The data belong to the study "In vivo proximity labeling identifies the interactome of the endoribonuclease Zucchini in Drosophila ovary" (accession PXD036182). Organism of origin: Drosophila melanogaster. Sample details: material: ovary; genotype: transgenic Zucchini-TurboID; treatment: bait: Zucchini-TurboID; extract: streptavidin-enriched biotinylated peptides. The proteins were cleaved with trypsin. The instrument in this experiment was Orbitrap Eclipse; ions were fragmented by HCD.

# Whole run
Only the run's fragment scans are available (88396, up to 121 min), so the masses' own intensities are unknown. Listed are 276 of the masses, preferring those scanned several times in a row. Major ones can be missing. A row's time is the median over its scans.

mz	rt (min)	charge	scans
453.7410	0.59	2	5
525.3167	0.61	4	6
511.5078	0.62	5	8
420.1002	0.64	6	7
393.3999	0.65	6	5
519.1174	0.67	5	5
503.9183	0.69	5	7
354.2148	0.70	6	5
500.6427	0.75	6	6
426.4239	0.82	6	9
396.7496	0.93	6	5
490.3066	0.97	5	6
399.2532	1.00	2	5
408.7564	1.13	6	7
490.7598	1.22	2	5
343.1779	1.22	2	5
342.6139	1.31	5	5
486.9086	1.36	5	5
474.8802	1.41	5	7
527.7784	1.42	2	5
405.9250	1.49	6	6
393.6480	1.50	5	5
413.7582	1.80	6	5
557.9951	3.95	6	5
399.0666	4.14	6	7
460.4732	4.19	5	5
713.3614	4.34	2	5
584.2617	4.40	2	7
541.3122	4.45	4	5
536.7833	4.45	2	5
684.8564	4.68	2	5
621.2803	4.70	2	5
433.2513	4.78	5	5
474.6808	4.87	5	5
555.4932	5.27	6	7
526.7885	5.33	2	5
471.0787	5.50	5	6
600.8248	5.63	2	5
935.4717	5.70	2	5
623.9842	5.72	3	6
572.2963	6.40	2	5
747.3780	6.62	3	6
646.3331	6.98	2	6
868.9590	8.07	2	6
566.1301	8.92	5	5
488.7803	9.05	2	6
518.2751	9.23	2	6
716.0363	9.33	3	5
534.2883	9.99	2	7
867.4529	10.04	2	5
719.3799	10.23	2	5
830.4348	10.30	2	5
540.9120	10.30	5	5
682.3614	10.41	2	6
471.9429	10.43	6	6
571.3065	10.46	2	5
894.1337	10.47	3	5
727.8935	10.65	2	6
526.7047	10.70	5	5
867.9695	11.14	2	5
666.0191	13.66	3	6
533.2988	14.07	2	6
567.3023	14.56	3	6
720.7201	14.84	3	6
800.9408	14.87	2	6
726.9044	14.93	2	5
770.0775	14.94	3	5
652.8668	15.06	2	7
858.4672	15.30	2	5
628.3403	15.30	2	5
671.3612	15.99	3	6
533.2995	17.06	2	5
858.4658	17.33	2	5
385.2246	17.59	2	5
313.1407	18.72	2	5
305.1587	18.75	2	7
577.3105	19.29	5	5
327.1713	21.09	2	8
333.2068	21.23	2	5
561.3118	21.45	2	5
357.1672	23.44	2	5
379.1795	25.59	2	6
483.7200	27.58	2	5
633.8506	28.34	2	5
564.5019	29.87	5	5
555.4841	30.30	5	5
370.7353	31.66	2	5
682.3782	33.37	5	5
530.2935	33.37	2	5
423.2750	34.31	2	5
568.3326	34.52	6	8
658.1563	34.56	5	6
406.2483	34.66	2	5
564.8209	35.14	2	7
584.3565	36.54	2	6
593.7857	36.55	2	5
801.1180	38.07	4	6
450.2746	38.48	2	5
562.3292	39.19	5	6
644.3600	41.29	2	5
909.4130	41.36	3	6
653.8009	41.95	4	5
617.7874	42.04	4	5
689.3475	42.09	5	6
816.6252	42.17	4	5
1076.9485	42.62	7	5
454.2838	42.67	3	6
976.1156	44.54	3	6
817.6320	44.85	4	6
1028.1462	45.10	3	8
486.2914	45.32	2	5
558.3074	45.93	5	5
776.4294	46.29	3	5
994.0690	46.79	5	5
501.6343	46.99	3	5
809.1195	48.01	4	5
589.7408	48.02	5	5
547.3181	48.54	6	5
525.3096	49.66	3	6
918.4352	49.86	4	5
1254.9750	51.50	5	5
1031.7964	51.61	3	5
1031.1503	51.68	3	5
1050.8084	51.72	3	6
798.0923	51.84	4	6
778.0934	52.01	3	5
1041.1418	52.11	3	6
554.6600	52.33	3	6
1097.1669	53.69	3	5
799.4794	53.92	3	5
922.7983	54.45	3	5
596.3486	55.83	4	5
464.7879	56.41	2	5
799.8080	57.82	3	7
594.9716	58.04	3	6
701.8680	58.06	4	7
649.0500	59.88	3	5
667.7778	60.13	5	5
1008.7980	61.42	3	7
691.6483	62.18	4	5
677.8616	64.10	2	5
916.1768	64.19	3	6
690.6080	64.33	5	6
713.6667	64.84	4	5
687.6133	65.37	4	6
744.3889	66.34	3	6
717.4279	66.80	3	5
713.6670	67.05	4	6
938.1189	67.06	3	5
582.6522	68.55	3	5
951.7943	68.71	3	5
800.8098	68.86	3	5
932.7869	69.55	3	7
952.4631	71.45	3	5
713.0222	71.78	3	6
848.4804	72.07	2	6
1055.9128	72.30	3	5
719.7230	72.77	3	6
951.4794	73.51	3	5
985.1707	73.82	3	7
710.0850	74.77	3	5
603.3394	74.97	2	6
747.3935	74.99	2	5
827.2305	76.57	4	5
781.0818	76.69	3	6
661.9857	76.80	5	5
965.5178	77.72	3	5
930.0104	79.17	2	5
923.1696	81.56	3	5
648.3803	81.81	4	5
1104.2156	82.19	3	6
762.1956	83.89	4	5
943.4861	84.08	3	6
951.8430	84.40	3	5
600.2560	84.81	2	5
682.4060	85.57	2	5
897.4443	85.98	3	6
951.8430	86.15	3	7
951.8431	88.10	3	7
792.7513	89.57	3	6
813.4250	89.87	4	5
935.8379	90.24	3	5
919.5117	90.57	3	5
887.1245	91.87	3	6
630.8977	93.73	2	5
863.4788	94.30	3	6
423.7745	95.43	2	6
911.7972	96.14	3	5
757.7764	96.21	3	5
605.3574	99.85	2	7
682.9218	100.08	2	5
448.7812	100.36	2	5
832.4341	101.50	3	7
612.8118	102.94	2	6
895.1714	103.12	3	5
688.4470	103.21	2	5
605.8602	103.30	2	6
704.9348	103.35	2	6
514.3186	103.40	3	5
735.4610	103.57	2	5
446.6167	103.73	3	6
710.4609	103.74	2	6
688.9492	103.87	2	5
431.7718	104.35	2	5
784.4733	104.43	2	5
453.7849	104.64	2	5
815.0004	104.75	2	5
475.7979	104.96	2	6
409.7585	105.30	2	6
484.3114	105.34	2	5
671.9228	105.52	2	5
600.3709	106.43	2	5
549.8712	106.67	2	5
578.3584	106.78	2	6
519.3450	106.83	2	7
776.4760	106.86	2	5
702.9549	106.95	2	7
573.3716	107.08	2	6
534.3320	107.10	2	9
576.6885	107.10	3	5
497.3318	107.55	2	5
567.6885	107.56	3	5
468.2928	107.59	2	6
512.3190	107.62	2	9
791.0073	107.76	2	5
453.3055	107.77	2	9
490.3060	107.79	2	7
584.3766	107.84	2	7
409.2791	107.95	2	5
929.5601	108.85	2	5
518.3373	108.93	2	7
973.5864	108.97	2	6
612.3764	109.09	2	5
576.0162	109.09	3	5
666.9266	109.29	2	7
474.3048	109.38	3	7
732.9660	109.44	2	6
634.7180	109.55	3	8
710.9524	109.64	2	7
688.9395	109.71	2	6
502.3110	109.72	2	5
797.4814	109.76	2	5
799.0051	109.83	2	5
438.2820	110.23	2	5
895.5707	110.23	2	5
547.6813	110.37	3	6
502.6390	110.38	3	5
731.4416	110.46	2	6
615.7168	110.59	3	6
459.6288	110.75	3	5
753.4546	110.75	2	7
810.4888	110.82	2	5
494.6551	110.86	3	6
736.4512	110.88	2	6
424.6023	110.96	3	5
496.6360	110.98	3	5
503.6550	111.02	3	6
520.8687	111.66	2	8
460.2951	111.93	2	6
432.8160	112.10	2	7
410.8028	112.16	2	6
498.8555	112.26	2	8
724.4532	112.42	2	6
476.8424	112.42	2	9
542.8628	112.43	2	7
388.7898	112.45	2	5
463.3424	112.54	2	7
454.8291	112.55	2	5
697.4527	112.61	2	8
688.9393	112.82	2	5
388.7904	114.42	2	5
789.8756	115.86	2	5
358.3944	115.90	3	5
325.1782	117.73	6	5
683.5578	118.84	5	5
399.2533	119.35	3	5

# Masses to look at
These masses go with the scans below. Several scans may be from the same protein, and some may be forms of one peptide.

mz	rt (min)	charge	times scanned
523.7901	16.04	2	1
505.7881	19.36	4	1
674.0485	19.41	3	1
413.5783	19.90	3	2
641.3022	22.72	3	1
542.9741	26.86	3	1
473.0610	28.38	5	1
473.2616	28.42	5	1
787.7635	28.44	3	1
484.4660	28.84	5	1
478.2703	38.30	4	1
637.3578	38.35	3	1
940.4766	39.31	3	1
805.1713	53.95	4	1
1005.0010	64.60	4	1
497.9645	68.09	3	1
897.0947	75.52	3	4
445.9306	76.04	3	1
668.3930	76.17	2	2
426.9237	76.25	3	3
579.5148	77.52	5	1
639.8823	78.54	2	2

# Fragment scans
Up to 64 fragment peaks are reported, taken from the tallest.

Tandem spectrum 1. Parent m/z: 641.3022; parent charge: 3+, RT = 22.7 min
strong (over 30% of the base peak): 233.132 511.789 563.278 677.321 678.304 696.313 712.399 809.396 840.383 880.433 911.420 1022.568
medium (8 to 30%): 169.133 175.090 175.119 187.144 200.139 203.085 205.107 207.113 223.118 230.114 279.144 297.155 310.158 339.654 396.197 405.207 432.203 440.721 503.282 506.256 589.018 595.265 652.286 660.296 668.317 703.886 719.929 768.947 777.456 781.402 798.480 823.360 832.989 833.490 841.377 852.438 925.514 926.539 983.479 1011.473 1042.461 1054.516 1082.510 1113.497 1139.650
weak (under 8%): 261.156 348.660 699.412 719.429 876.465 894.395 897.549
Peak identities: 261.156 y2 +NK, 405.207 y4 +GS, 506.256 y5 +T, 563.278 y6 +G, 677.321 y7 +N, 840.383 y8 +Y, 911.420 y9 +A, 1042.461 y10 +M, 1113.497 y11 +A, 432.203 b4, 595.265 b5 +Y, 696.313 b6 +T, 348.660 b6²⁺, 809.396 b7 +I, 880.433 b8 +A, 440.721 b8²⁺, 1011.473 b9 +M, 1082.510 b10 +A, 660.296 y7-NH3, 823.360 y8-NH3, 894.395 y9-NH3, 678.304 b6-H2O, 339.654 b6-H2O²⁺, 396.197 b7-H2O²⁺, 668.317 a6, 781.402 a7, 852.438 a8, 983.479 a9, 1054.516 a10, 175.090 int(AM-CO), 203.085 int(AM)
Proposed sequence: RSGMYTIAMAYNGTGSNK
Reliability: secure
Other possibilities: none close

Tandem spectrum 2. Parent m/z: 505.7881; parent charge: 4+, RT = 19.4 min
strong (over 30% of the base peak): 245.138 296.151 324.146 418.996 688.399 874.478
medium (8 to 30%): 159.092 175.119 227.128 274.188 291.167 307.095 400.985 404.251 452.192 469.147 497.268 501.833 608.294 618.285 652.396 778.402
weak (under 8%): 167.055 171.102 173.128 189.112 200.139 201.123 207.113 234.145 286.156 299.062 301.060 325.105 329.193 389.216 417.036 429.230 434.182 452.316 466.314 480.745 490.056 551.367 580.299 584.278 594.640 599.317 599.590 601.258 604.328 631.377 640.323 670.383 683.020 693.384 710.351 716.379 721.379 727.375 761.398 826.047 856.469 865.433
Peak identities: 175.119 y1 +R, 274.188 y2 +V, 389.216 y3 +D, 618.285 y5 +ND, 466.314 b8²⁺, 501.833 b9²⁺ +A, 551.367 b10²⁺ +V, 652.396 b12²⁺ +SD, 601.258 y5-NH3
Proposed sequence: AIRKLLHVAVSDVNDDVR
Reliability: probable
Other possibilities: none close
Probable second peptide in the scan: HWGGGILGSK/2 at m/z 506.27, with 234.145 y2, 291.167 y3, 324.146 b2, 404.251 y4, 608.294 b6, 631.377 y7, 688.399 y8, 721.379 b7, 778.402 b8, 865.433 b9, 874.478 y9

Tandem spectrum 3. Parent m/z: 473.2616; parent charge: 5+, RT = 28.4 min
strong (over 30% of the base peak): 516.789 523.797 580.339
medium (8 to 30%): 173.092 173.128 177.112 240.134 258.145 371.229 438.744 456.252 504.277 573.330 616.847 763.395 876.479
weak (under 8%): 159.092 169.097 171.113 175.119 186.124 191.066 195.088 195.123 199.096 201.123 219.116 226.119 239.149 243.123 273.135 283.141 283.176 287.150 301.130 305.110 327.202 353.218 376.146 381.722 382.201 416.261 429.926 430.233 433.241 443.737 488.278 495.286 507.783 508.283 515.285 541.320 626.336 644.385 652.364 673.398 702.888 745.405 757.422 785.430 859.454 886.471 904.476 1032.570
Peak identities: 626.336 y5, 763.395 y6 +H, 382.201 y6²⁺, 876.479 y7 +I, 438.744 y7²⁺, 488.278 y8²⁺ +V, 1032.570 y9 +G, 516.789 y9²⁺, 573.330 y10²⁺ +L, 616.847 y11²⁺ +S, 652.364 y12²⁺ +A, 702.888 y13²⁺ +T, 173.092 b2 +AT, 785.430 b7, 886.471 b8 +T, 258.145 y2-H2O, 859.454 y7-NH3, 430.233 y7-NH3²⁺, 507.783 y9-H2O²⁺, 159.092 imm W, 508.283 y9-H2O²⁺ isotope
Proposed sequence: ATNWAKLTATASLGVIHRGHEK isolated at M+1
Reliability: secure
Other possibilities: none close

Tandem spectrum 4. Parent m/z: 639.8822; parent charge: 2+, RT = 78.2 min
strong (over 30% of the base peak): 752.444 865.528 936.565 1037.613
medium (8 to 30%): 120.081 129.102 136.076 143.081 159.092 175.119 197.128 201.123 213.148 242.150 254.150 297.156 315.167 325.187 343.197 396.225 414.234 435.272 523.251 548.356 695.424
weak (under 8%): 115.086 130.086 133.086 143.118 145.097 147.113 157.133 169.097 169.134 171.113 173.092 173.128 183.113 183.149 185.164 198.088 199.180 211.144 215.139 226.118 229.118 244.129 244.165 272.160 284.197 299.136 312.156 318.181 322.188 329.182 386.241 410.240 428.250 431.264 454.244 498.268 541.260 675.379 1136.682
Peak identities: 175.119 y1 +R, 322.188 y2 +F, 435.272 y3 +L, 548.356 y4 +I, 695.424 y5 +F, 752.444 y6 +G, 865.528 y7 +I, 936.565 y8 +A, 1037.613 y9 +T, 1136.682 y10 +V, 143.081 b2 +AA, 242.150 b3 +V, 343.197 b4 +T, 414.234 b5 +A, 325.187 b4-H2O, 396.225 b5-H2O, 115.086 a2, 386.241 a5, 143.118 int(AV-CO), 145.097 int(TA-CO), 171.113 int(AV), 173.092 int(TA), 173.128 int(VT-CO), 183.113 int(VT-H2O), 201.123 int(VT), 254.150 int(AVT-H2O), 272.160 int(AVT), 318.181 int(IGF), 431.264 int(IGFI), 120.081 imm F
Proposed sequence: AAVTAIGFILFR
Reliability: secure
Other possibilities: none close

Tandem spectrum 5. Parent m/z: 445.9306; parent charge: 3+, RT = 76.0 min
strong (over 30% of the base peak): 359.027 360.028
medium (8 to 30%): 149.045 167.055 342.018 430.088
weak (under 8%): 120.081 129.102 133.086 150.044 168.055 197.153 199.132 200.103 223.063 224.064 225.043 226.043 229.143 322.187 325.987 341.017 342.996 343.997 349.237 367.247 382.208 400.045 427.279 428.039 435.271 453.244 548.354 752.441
Peak identities: 322.187 y2 +FR, 435.271 y3 +L, 548.354 y4 +I, 752.441 y6 +GF, 200.103 b2 +[Carbamidomethyl]-AA, 382.208 b4-H2O, 453.244 b5-H2O, 120.081 imm F
Proposed sequence: [Carbamidomethyl]-AAVTAIGFILFR
Reliability: uncertain
Other possibilities: none close

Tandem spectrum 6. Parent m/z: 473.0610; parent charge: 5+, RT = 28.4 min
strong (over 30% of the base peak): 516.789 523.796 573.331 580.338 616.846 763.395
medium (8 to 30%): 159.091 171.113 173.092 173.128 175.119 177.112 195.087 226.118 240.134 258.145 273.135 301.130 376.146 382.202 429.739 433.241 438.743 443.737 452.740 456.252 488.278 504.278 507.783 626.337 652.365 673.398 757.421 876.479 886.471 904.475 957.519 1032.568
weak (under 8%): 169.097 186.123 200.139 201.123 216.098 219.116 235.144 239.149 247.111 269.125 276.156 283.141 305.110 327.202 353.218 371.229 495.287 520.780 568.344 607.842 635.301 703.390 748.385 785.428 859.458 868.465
Peak identities: 276.156 y2 +EK, 626.337 y5 +RGH, 763.395 y6 +H, 382.202 y6²⁺, 876.479 y7 +I, 438.743 y7²⁺, 488.278 y8²⁺ +V, 1032.568 y9 +G, 516.789 y9²⁺, 573.331 y10²⁺ +L, 616.846 y11²⁺ +S, 652.365 y12²⁺ +A, 173.092 b2 +AT, 785.428 b7, 886.471 b8 +T, 957.519 b9 +A, 258.145 y2-H2O, 859.458 y7-NH3, 429.739 y7-H2O²⁺, 507.783 y9-H2O²⁺, 607.842 y11-H2O²⁺, 269.125 b3-H2O, 520.780 b10-H2O²⁺, 171.113 int(LG), 173.128 int(SL-CO), 195.087 int(GH), 200.139 int(AK), 201.123 int(SL), 216.098 int(TN), 273.135 int(NW-CO), 301.130 int(NW), 159.091 imm W
Proposed sequence: ATNWAKLTATASLGVIHRGHEK
Reliability: secure
Other possibilities: none close

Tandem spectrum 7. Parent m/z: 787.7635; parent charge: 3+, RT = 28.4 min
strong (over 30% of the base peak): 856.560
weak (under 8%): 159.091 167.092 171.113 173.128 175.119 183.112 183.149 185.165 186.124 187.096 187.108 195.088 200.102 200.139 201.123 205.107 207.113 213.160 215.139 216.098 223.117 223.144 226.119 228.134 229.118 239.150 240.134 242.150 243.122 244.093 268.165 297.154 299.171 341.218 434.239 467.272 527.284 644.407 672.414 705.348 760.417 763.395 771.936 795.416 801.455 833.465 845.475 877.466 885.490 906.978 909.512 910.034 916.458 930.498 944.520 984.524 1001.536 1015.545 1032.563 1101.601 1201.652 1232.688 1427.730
Peak identities: 207.113 y3²⁺ +HEK, 763.395 y6 +HRG, 1032.563 y9 +GVI, 1232.688 y11 +SL, 845.475 y16²⁺, 909.512 y17²⁺ +K, 1015.545 y9-NH3, 159.091 imm W
Proposed sequence: ATNWAKLTATASLGVIHRGHEK
Reliability: probable
Other possibilities: none close

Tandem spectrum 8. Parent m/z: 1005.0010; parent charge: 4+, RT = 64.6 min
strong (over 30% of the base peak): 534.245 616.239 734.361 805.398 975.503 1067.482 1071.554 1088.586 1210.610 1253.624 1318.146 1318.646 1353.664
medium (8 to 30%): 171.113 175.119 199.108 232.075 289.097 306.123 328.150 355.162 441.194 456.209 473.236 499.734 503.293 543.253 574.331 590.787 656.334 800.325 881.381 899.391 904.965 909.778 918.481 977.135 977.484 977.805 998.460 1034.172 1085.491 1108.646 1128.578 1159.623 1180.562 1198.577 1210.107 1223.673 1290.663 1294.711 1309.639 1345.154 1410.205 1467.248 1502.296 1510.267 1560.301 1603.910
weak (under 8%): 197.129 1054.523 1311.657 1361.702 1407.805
Peak identities: 175.119 y1 +R, 503.293 y5, 574.331 y6 +A, 734.361 y7 +C[Carbamidomethyl], 805.398 y8 +A, 918.481 y9 +I, 975.503 y10 +G, 1088.586 y11 +L, 1159.623 y12 +A, 1290.663 y13 +M, 1361.702 y14 +A, 904.965 y18²⁺, 1071.554 y21²⁺ +PHV, 1128.578 y22²⁺ +N, 1210.107 y23²⁺ +Y, 1253.624 y24²⁺ +S, 1318.146 y25²⁺ +E, 1353.664 y26²⁺ +A, 1410.205 y27²⁺ +L, 1510.267 y29²⁺ +SL, 328.150 b3 +SPE[Methyl], 456.209 b4 +Q, 616.239 b5 +C[Carbamidomethyl], 800.325 b7 +PS, 899.391 b8 +V, 998.460 b9 +V, 1085.491 b10 +S, 1198.577 b11 +L, 1311.657 b12 +L, 909.778 b25³⁺, 977.135 b27³⁺ +MA, 1309.639 y25-NH3²⁺, 1345.154 y26-NH3²⁺, 881.381 b8-H2O, 1067.482 b10-H2O, 1180.562 b11-H2O, 171.113 int(LG), 232.075 int(AC[Carbamidomethyl]), 289.097 int(QC[Carbamidomethyl]), 1210.610 y23²⁺ isotope, 1318.646 y25²⁺ isotope
Proposed sequence: SPE[Methyl]QC[Carbamidomethyl]PSVVSLLAESYNPHVRYGAAMALGIAC[Carbamidomethyl]AGTGLR
Reliability: uncertain
Other possibilities: PSE[Methyl]QC[Carbamidomethyl]PSVVSLLAESYNPHVRYGAAMALGIAC[Carbamidomethyl]AGTGLR (outside chance)

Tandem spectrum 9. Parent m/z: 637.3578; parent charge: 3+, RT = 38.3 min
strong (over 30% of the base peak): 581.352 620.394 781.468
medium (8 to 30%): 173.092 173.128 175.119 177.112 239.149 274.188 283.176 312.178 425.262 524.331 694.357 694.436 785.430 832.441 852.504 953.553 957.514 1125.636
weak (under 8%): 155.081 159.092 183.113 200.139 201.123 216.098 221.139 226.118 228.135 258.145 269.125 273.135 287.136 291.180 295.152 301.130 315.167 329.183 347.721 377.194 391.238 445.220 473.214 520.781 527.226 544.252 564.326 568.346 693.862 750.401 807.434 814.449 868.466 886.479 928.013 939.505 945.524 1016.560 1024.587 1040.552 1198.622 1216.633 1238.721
Compared with scan 6, the neutral mass is about 451.22 Da lighter. Recurring here: that scan's b2, b7, b8 and b9. Shifted by that mass, divided by the ion's charge: that scan's y5 to 175.119 (y1 here), y6 to 312.178 (y2 here), y7 to 425.262 (y3 here), y9 to 581.352 (y5 here), y9²⁺ to 291.180 (y5²⁺ here).
Peak identities: 175.119 y1 +R, 312.178 y2 +H, 425.262 y3 +I, 524.331 y4 +V, 581.352 y5 +G, 291.180 y5²⁺, 694.436 y6 +L, 347.721 y6²⁺, 781.468 y7 +S, 391.238 y7²⁺, 852.504 y8 +A, 953.553 y9 +T, 1024.587 y10 +A, 1125.636 y11 +T, 1238.721 y12 +L, 173.092 b2 +AT, 287.136 b3 +N, 473.214 b4 +W, 544.252 b5 +A, 785.430 b7 +KL, 886.479 b8 +T, 957.514 b9 +A, 1216.633 b12 +TAS, 295.152 y2-NH3, 564.326 y5-NH3, 155.081 b2-H2O, 269.125 b3-H2O, 527.226 b5-NH3, 939.505 b9-H2O, 1040.552 b10-H2O, 520.781 b10-H2O²⁺, 1198.622 b12-H2O, 445.220 a4, 173.128 int(SL-CO), 183.113 int(SL-H2O), 200.139 int(AK), 201.123 int(SL), 216.098 int(TN), 258.145 int(SLG), 273.135 int(NW-CO), 301.130 int(NW), 329.183 int(ASLG), 159.092 imm W
Proposed sequence: ATNWAKLTATASLGVIHR
Reliability: secure
Other possibilities: none close

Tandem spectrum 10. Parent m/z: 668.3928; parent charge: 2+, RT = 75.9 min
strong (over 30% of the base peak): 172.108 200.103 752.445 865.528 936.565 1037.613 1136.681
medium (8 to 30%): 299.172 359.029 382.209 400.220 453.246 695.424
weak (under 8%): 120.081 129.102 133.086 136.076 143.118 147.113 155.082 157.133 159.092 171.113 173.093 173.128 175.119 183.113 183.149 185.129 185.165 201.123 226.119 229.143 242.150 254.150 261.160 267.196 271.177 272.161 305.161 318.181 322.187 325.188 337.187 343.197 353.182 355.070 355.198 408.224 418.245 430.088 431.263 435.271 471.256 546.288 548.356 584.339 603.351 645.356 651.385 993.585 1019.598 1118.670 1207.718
Compared with scan 4, the neutral mass is about 57.02 Da heavier. Shared peaks include scan 4's y3, y4, y5, y6, y7, y8, y9 and y10. Shifted by that mass: that scan's b2 to 200.103, b3 to 299.172, b4 to 400.220, b5 to 471.256.
Peak identities: 175.119 y1 +R, 322.187 y2 +F, 435.271 y3 +L, 548.356 y4 +I, 695.424 y5 +F, 752.445 y6 +G, 865.528 y7 +I, 936.565 y8 +A, 1037.613 y9 +T, 1136.681 y10 +V, 1207.718 y11 +A, 200.103 b2 +[Carbamidomethyl]-AA, 299.172 b3 +V, 400.220 b4 +T, 471.256 b5 +A, 584.339 b6 +I, 305.161 y2-NH3, 418.245 y3-NH3, 1019.598 y9-H2O, 1118.670 y10-H2O, 382.209 b4-H2O, 453.246 b5-H2O, 172.108 a2, 271.177 a3, 143.118 int(AV-CO), 155.082 int(TA-H2O), 157.133 int(AI-CO), 171.113 int(AV), 173.093 int(TA), 173.128 int(VT-CO), 183.113 int(VT-H2O), 185.129 int(AI), 201.123 int(VT), 242.150 int(AIG), 254.150 int(AVT-H2O), 261.160 int(FI), 272.161 int(AVT), 318.181 int(IGF), 343.197 int(AVTA), 431.263 int(IGFI), 120.081 imm F
Proposed sequence: [Carbamidomethyl]-AAVTAIGFILFR
Reliability: probable
Other possibilities: none close

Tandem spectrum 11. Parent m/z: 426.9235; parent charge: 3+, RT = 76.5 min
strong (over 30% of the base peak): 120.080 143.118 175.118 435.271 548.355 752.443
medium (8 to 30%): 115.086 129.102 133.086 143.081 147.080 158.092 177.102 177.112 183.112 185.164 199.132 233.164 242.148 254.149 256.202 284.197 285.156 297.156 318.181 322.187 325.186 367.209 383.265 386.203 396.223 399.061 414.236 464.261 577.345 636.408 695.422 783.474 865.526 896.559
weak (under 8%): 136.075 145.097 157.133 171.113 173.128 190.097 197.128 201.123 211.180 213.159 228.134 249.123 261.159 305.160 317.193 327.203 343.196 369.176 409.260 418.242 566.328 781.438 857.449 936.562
Same neutral mass as scan 4, in a different charge state, but 2 min earlier. Shared peaks include scan 4's y1, y2, y3, y4, y5, y6, y7 and y8.
Peak identities: 175.118 y1 +R, 322.187 y2 +F, 435.271 y3 +L, 548.355 y4 +I, 695.422 y5 +F, 752.443 y6 +G, 865.526 y7 +I, 936.562 y8 +A, 143.081 b2 +AA, 242.148 b3 +V, 343.196 b4 +T, 414.236 b5 +A, 158.092 y1-NH3, 305.160 y2-NH3, 418.242 y3-NH3, 325.186 b4-H2O, 396.223 b5-H2O, 566.328 b7-H2O, 115.086 a2, 143.118 int(AV-CO), 171.113 int(AV), 173.128 int(VT-CO), 183.112 int(VT-H2O), 201.123 int(VT), 233.164 int(FI-CO), 261.159 int(FI), 318.181 int(IGF), 120.080 imm F
Proposed sequence: AAVTAIGFILFR
Reliability: secure
Other possibilities: none close

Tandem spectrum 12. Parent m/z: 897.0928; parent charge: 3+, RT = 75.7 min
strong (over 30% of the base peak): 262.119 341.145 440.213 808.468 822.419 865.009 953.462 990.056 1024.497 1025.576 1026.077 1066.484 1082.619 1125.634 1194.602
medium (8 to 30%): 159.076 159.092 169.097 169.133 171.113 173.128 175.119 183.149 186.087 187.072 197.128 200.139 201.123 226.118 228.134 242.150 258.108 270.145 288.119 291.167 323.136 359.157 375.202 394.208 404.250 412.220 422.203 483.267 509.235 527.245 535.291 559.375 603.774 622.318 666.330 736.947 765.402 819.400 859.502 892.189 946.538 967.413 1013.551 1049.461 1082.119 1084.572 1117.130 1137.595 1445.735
Peak identities: 291.167 y3 +GSK, 404.250 y4 +L, 535.291 y5 +M, 765.402 y7 +MV, 822.419 y8 +G, 953.462 y9 +M, 1024.497 y10 +A, 1137.595 y11 +I, 1194.602 y12 +G, 262.119 b2 +FN, 375.202 b3 +L, 666.330 b5 +YQ, 967.413 b8 +DDA, 1066.484 b9 +V, 1049.461 b9-NH3, 242.150 int(AGI), 258.108 int(GEA), 288.119 int(TGE), 359.157 int(TGEA)
Proposed sequence: FNLYQDDAVTGEAAGIAMGMVMLGSK
Reliability: secure
Other possibilities: none close

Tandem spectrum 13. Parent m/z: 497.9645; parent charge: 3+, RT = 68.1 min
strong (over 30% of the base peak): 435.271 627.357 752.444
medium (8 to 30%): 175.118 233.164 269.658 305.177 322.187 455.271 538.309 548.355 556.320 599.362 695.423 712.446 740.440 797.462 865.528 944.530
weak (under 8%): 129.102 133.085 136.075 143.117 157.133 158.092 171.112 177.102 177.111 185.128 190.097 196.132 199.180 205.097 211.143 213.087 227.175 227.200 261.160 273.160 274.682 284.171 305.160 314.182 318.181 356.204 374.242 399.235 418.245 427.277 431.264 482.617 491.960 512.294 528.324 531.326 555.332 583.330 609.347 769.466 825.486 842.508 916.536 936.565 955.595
Against scan 10, the neutral mass is about 156.10 Da heavier. Shared peaks include that scan's y1, y2, y3, y4, y5, y6, y7 and y8. Shifted by that mass: scan 10's b2 to 356.204 (b3 here), b3 to 455.271 (b4 here), b4 to 556.320 (b5 here), b5 to 627.357 (b6 here), b6 to 740.440 (b7 here).
Peak identities: 175.118 y1 +R, 322.187 y2 +F, 435.271 y3 +L, 548.355 y4 +I, 274.682 y4²⁺, 695.423 y5 +F, 752.444 y6 +G, 865.528 y7 +I, 936.565 y8 +A, 356.204 b3 +[Carbamidomethyl]-RAA, 455.271 b4 +V, 556.320 b5 +T, 627.357 b6 +A, 314.182 b6²⁺, 740.440 b7 +I, 797.462 b8 +G, 399.235 b8²⁺, 944.530 b9 +F, 158.092 y1-NH3, 305.160 y2-NH3, 418.245 y3-NH3, 531.326 y4-NH3, 538.309 b5-H2O, 269.658 b5-H2O²⁺, 609.347 b6-H2O, 305.177 b6-H2O²⁺, 427.277 a4, 528.324 a5, 599.362 a6, 712.446 a7, 769.466 a8, 916.536 a9, 491.960 parent-H2O³⁺, 143.117 int(AV-CO), 157.133 int(AI-CO), 171.112 int(AV), 177.102 int(GF-CO), 185.128 int(AI), 199.180 int(IL-CO), 205.097 int(GF), 227.175 int(IL), 233.164 int(FI-CO), 261.160 int(FI), 318.181 int(IGF), 374.242 int(FIL), 431.264 int(IGFI)
Proposed sequence: [Carbamidomethyl]-RAAVTAIGFILFR
Reliability: favoured
Other possibilities: none close

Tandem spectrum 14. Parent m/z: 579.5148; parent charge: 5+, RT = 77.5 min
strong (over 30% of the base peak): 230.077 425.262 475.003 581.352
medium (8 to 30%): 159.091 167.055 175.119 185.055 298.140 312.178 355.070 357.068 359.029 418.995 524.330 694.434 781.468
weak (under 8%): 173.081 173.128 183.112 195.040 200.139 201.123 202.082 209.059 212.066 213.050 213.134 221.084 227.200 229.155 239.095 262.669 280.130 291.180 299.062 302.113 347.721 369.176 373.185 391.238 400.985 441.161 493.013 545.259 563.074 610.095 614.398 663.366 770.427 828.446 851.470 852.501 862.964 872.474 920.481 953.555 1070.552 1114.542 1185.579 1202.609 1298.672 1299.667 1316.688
Compared with scan 9, the neutral mass is about 983.49 Da heavier. Recurring here: that scan's y5, y5²⁺, y6, y6²⁺, y7, y7²⁺, y8 and y9.
Peak identities: 175.119 y1 +R, 312.178 y2 +H, 425.262 y3 +I, 213.134 y3²⁺, 524.330 y4 +V, 262.669 y4²⁺, 581.352 y5 +G, 291.180 y5²⁺, 694.434 y6 +L, 347.721 y6²⁺, 781.468 y7 +S, 391.238 y7²⁺, 852.501 y8 +A, 953.555 y9 +T, 230.077 b2 +DN, 212.066 b2-H2O, 213.050 b2-NH3, 441.161 b4-NH3, 202.082 a2, 173.128 int(SL-CO), 183.112 int(SL-H2O), 200.139 int(AK), 201.123 int(SL), 302.113 int(DW), 159.091 imm W
Proposed sequence: DNLDWLARATNWAKLTATASLGVIHR
Reliability: probable
Other possibilities: none close

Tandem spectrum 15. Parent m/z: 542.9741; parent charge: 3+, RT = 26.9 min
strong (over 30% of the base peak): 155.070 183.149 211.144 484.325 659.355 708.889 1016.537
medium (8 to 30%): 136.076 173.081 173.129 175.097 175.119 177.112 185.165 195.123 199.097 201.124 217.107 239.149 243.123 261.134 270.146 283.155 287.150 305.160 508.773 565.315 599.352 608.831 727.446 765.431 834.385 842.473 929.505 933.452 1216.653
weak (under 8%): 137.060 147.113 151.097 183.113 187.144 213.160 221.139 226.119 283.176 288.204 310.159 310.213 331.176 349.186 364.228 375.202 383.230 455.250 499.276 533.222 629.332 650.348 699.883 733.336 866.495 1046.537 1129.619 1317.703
Peak identities: 175.119 y1 +R, 288.204 y2 +L, 484.325 y4 +PV, 599.352 y5 +D, 727.446 y6 +K, 364.228 y6²⁺, 842.473 y7 +D, 929.505 y8 +S, 1016.537 y9 +S, 508.773 y9²⁺, 1129.619 y10 +L, 565.315 y10²⁺, 1216.653 y11 +S, 608.831 y11²⁺, 1317.703 y12 +T, 659.355 y12²⁺, 708.889 y13²⁺ +V, 765.431 y14²⁺ +L, 211.144 b2 +PL, 310.213 b3 +V, 650.348 y12-H2O²⁺, 699.883 y13-H2O²⁺, 183.149 a2, 173.129 int(VT-CO), 183.113 int(VT-H2O), 185.165 int(LV-CO), 201.124 int(VT), 213.160 int(LV)
Proposed sequence: PLVTSLSSDKDPVLR
Reliability: secure
Other possibilities: none close

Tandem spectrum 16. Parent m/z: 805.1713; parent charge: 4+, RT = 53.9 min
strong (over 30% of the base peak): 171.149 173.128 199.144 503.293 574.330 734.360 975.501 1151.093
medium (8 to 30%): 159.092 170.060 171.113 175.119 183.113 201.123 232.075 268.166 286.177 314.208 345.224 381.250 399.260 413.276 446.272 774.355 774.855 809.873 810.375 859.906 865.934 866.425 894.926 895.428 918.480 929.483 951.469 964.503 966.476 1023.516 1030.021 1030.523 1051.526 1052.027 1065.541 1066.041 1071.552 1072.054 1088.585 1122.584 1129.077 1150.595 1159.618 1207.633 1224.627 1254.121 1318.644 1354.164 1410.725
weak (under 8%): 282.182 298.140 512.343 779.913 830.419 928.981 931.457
Peak identities: 175.119 y1 +R, 345.224 y3 +GL, 446.272 y4 +T, 503.293 y5 +G, 574.330 y6 +A, 734.360 y7 +C[Carbamidomethyl], 918.480 y9 +IA, 975.501 y10 +G, 1088.585 y11 +L, 1159.618 y12 +A, 1071.552 y21²⁺, 199.144 b2 +VV, 286.177 b3 +S, 399.260 b4 +L, 512.343 b5 +L, 928.981 b17²⁺, 964.503 b18²⁺ +A, 1030.021 b19²⁺ +M, 1065.541 b20²⁺ +A, 1150.595 b22²⁺ +LG, 268.166 b3-H2O, 381.250 b4-H2O, 171.149 a2, 171.113 int(LG), 173.128 int(SL-CO), 183.113 int(SL-H2O), 201.123 int(SL), 232.075 int(AC[Carbamidomethyl]), 314.208 int(SLL), 413.276 int(VSLL), 929.483 b17²⁺ isotope, 1030.523 b19²⁺ isotope, 1066.041 b20²⁺ isotope, 1072.054 y21²⁺ isotope, 1151.093 b22²⁺ isotope
Proposed sequence: VVSLLAESYNPHVRYGAAMALGIAC[Carbamidomethyl]AGTGLR
Reliability: secure
Other possibilities: none close

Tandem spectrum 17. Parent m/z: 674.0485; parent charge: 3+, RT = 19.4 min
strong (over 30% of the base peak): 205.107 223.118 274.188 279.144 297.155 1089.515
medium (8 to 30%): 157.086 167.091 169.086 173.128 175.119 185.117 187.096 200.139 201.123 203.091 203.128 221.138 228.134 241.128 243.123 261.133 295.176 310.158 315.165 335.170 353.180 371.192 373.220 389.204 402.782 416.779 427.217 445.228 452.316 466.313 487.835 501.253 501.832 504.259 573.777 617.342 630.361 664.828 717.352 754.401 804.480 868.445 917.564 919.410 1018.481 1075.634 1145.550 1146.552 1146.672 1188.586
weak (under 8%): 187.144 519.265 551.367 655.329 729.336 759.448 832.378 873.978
The same neutral mass as scan 2, at another charge and at about the same time. Shared peaks include scan 2's b8²⁺, b9²⁺, b10²⁺, y1 and y2.
Peak identities: 175.119 y1 +R, 274.188 y2 +V, 717.352 y6, 832.378 y7 +D, 919.410 y8 +S, 1018.481 y9 +V, 1089.515 y10 +A, 1188.586 y11 +V, 416.779 b7²⁺, 466.313 b8²⁺ +V, 501.832 b9²⁺ +A, 551.367 b10²⁺ +V, 873.978 b16²⁺
Proposed sequence: AIRKLLHVAVSDVNDDVR
Reliability: probable
Other possibilities: none close

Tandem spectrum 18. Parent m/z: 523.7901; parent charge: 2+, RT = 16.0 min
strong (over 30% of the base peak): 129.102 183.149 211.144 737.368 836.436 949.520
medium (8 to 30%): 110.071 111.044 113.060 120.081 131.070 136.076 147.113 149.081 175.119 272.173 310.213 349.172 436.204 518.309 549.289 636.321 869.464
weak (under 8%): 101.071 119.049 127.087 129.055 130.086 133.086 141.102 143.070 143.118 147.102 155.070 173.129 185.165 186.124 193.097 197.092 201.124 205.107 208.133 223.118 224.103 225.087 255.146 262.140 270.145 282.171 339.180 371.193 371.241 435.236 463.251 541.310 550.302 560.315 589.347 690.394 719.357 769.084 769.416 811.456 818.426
Against scan 15, the neutral mass is about 580.33 Da lighter. Shared peaks include scan 15's b2 and b3. Shifted by that mass: scan 15's y6 to 147.113 (y1 here), y7 to 262.140 (y2 here), y8 to 349.172 (y3 here), y9 to 436.204 (y4 here), y10 to 549.289 (y5 here).
Peak identities: 147.113 y1 +K, 262.140 y2 +D, 349.172 y3 +S, 436.204 y4 +S, 549.289 y5 +L, 636.321 y6 +S, 737.368 y7 +T, 836.436 y8 +V, 949.520 y9 +L, 211.144 b2 +PL, 310.213 b3 +V, 129.102 y1-H2O, 130.086 y1-NH3, 719.357 y7-H2O, 818.426 y8-H2O, 183.149 a2, 173.129 int(VT-CO), 201.124 int(VT)
Proposed sequence: PLVTSLSSDK
Reliability: secure
Other possibilities: none close

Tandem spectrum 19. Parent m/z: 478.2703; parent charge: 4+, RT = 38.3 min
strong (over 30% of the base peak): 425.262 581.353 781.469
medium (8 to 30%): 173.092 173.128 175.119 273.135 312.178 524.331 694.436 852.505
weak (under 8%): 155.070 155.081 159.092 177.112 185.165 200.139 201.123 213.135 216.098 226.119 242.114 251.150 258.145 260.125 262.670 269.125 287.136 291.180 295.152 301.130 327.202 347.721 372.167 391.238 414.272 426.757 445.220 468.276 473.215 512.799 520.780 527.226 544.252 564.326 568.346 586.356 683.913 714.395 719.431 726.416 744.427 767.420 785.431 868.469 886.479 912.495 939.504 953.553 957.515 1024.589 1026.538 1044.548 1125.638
Same neutral mass as scan 9, at another charge and at about the same time. The peaks in common include that scan's y6, y6²⁺, y7, y7²⁺, y8, y9, y10 and y11.
Peak identities: 175.119 y1 +R, 312.178 y2 +H, 425.262 y3 +I, 213.135 y3²⁺, 524.331 y4 +V, 262.670 y4²⁺, 581.353 y5 +G, 291.180 y5²⁺, 694.436 y6 +L, 347.721 y6²⁺, 781.469 y7 +S, 391.238 y7²⁺, 852.505 y8 +A, 426.757 y8²⁺, 953.553 y9 +T, 1024.589 y10 +A, 512.799 y10²⁺, 1125.638 y11 +T, 683.913 y13²⁺ +KL, 719.431 y14²⁺ +A, 173.092 b2 +AT, 287.136 b3 +N, 473.215 b4 +W, 544.252 b5 +A, 785.431 b7 +KL, 886.479 b8 +T, 957.515 b9 +A, 295.152 y2-NH3, 564.326 y5-NH3, 468.276 y9-H2O²⁺, 155.081 b2-H2O, 269.125 b3-H2O, 527.226 b5-NH3, 767.420 b7-H2O, 939.504 b9-H2O, 520.780 b10-H2O²⁺, 445.220 a4, 173.128 int(SL-CO), 200.139 int(AK), 201.123 int(SL), 216.098 int(TN), 242.114 int(TAS-H2O), 251.150 int(IH), 258.145 int(SLG), 260.125 int(TAS), 273.135 int(NW-CO), 301.130 int(NW), 372.167 int(NWA), 414.272 int(AKLT), 159.092 imm W
Proposed sequence: ATNWAKLTATASLGVIHR
Reliability: secure
Other possibilities: none close

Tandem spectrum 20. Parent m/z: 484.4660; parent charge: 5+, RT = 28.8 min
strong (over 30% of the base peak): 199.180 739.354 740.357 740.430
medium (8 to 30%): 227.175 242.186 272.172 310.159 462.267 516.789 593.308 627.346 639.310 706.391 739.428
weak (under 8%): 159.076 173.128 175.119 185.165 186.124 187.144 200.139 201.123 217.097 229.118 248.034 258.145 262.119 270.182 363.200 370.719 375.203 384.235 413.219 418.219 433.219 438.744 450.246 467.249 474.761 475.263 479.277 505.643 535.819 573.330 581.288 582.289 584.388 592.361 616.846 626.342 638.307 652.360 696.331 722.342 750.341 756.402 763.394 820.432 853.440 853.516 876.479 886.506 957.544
Peak identities: 413.219 y3 +HEK, 626.342 y5 +RG, 763.394 y6 +H, 876.479 y7 +I, 438.744 y7²⁺, 516.789 y9²⁺ +GV, 573.330 y10²⁺ +L, 616.846 y11²⁺ +S, 652.360 y12²⁺ +A, 258.145 y2-H2O, 957.544 y8-H2O, 479.277 y8-H2O²⁺
Proposed sequence: [Carbamidomethyl]-ATNWAKLTATASLGVIHRGHEK
Reliability: outside chance
Other possibilities: none close

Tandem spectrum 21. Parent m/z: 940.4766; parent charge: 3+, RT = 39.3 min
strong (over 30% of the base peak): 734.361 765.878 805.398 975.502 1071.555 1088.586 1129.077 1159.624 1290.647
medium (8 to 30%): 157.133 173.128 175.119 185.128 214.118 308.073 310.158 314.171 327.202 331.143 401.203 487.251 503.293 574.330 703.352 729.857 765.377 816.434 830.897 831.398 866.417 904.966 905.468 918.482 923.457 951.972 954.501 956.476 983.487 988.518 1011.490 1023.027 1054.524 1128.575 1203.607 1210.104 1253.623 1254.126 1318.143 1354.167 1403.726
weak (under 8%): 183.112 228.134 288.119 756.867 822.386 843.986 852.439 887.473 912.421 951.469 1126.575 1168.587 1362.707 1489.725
Compared with scan 16, this peptide measures about 398.25 Da lighter. Recurring here: scan 16's y5, y6, y7, y9, y10, y11, y12 and y21²⁺. Shifted by that mass, divided by the ion's charge: that scan's b17²⁺ to 729.857 (b13²⁺ here), b18²⁺ to 765.377 (b14²⁺ here), b19²⁺ to 830.897 (b15²⁺ here), b20²⁺ to 866.417 (b16²⁺ here), b22²⁺ to 951.469 (b18²⁺ here).
Peak identities: 175.119 y1 +R, 503.293 y5, 574.330 y6 +A, 734.361 y7 +C[Carbamidomethyl], 805.398 y8 +A, 918.482 y9 +I, 975.502 y10 +G, 1088.586 y11 +L, 1159.624 y12 +A, 904.966 y18²⁺, 954.501 y19²⁺ +V, 1023.027 y20²⁺ +H, 1071.555 y21²⁺ +P, 1128.575 y22²⁺ +N, 1210.104 y23²⁺ +Y, 1253.623 y24²⁺ +S, 1318.143 y25²⁺ +E, 185.128 b2 +LA, 314.171 b3 +E, 401.203 b4 +S, 912.421 b8, 1011.490 b9 +V, 729.857 b13²⁺, 765.377 b14²⁺ +A, 830.897 b15²⁺ +M, 866.417 b16²⁺ +A, 951.469 b18²⁺ +LG, 756.867 b14-NH3²⁺, 822.386 b15-NH3²⁺, 157.133 a2, 983.487 a9, 288.119 int(AES), 331.143 int(GAAM), 765.878 b14²⁺ isotope, 831.398 b15²⁺ isotope, 905.468 y18²⁺ isotope, 951.972 b18²⁺ isotope, 1129.077 y22²⁺ isotope, 1254.126 y24²⁺ isotope
Proposed sequence: LAESYNPHVRYGAAMALGIAC[Carbamidomethyl]AGTGLR
Reliability: secure
Other possibilities: none close

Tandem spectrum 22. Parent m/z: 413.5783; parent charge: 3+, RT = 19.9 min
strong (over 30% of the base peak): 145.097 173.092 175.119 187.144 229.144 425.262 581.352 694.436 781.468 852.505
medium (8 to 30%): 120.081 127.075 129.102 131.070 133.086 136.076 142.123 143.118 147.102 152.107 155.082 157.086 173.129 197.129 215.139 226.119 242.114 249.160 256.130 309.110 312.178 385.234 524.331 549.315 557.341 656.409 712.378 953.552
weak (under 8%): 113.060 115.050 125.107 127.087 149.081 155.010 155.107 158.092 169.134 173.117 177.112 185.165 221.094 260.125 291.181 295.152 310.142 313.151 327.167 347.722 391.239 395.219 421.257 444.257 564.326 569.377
Against scan 9, this peptide measures about 671.34 Da lighter. Shared peaks include that scan's y5, y5²⁺, y6, y6²⁺, y7, y7²⁺, y8 and y9. Shifted by that mass: scan 9's b8 to 215.139 (b2 here).
Peak identities: 175.119 y1 +R, 312.178 y2 +H, 425.262 y3 +I, 524.331 y4 +V, 581.352 y5 +G, 291.181 y5²⁺, 694.436 y6 +L, 347.722 y6²⁺, 781.468 y7 +S, 391.239 y7²⁺, 852.505 y8 +A, 953.552 y9 +T, 215.139 b2 +LT, 158.092 y1-NH3, 295.152 y2-NH3, 564.326 y5-NH3, 197.129 b2-H2O, 187.144 a2, 145.097 int(TA-CO), 155.082 int(TA-H2O), 173.092 int(TA), 242.114 int(TAS-H2O), 260.125 int(TAS)
Proposed sequence: LTATASLGVIHR
Reliability: secure
Other possibilities: none close

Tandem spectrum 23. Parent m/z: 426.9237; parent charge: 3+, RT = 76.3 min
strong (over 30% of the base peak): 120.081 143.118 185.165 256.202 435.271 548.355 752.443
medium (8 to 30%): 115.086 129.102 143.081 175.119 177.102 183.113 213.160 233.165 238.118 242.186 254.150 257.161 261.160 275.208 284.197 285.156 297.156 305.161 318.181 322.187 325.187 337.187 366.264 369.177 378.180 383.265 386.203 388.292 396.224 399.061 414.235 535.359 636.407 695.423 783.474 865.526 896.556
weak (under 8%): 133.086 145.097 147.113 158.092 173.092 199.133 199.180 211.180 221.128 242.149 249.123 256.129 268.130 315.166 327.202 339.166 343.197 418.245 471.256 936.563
Same neutral mass as scan 4, in a different charge state, but 2 min earlier. The peaks in common include scan 4's y1, y2, y3, y4, y5, y6, y7 and y8.
Peak identities: 175.119 y1 +R, 322.187 y2 +F, 435.271 y3 +L, 548.355 y4 +I, 695.423 y5 +F, 752.443 y6 +G, 865.526 y7 +I, 936.563 y8 +A, 143.081 b2 +AA, 242.149 b3 +V, 343.197 b4 +T, 414.235 b5 +A, 158.092 y1-NH3, 305.161 y2-NH3, 418.245 y3-NH3, 325.187 b4-H2O, 396.224 b5-H2O, 115.086 a2, 145.097 int(TA-CO), 173.092 int(TA), 233.165 int(FI-CO), 261.160 int(FI), 318.181 int(IGF), 120.081 imm F
Proposed sequence: AAVTAIGFILFR
Reliability: secure
Other possibilities: none close

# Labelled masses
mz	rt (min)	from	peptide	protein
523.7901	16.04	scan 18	PLVTSLSSDK	Rpn2
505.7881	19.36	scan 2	AIRKLLHVAVSDVNDDVR	Rpn2
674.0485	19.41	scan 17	AIRKLLHVAVSDVNDDVR	Rpn2
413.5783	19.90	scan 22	LTATASLGVIHR	Rpn2
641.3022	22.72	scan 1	RSGMYTIAMAYNGTGSNK	Rpn2
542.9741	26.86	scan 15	PLVTSLSSDKDPVLR	Rpn2
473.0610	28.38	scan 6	ATNWAKLTATASLGVIHRGHEK	Rpn2
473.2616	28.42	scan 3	ATNWAKLTATASLGVIHRGHEK isolated at M+1	Rpn2
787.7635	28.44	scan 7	ATNWAKLTATASLGVIHRGHEK	Rpn2
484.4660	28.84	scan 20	[Carbamidomethyl]-ATNWAKLTATASLGVIHRGHEK (only a guess)	Rpn2, if the peptide is right
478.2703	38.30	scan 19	ATNWAKLTATASLGVIHR	Rpn2
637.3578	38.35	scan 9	ATNWAKLTATASLGVIHR	Rpn2
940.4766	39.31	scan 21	LAESYNPHVRYGAAMALGIAC[Carbamidomethyl]AGTGLR	Rpn2
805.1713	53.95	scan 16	VVSLLAESYNPHVRYGAAMALGIAC[Carbamidomethyl]AGTGLR	Rpn2
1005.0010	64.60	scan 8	SPE[Methyl]QC[Carbamidomethyl]PSVVSLLAESYNPHVRYGAAMALGIAC[Carbamidomethyl]AGTGLR (uncertain)	Rpn2, if the peptide is right
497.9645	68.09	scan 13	[Carbamidomethyl]-RAAVTAIGFILFR (uncertain)	Rpn2, if the peptide is right
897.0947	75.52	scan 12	FNLYQDDAVTGEAAGIAMGMVMLGSK	Rpn2
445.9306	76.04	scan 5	[Carbamidomethyl]-AAVTAIGFILFR (only a guess)	Rpn2, if the peptide is right
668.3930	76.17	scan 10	[Carbamidomethyl]-AAVTAIGFILFR	Rpn2
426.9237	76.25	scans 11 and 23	AAVTAIGFILFR	Rpn2
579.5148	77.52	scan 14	DNLDWLARATNWAKLTATASLGVIHR	Rpn2
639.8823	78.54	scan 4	AAVTAIGFILFR	Rpn2

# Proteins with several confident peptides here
- Scans 1, 2, 3, 4, 6, 7, 9, 10, 11, 12, 14, 15, 16, 17, 18, 19, 21, 22 and 23: 12 peptides of 26S proteasome non-ATPase regulatory subunit 1 (Rpn2, Q9V3P6). These scans cover residues 403-432, 514-539, 580-630, 632-643 and 651-681 of its 1020 residues. Scans 5, 8, 13 and 20 may belong here too.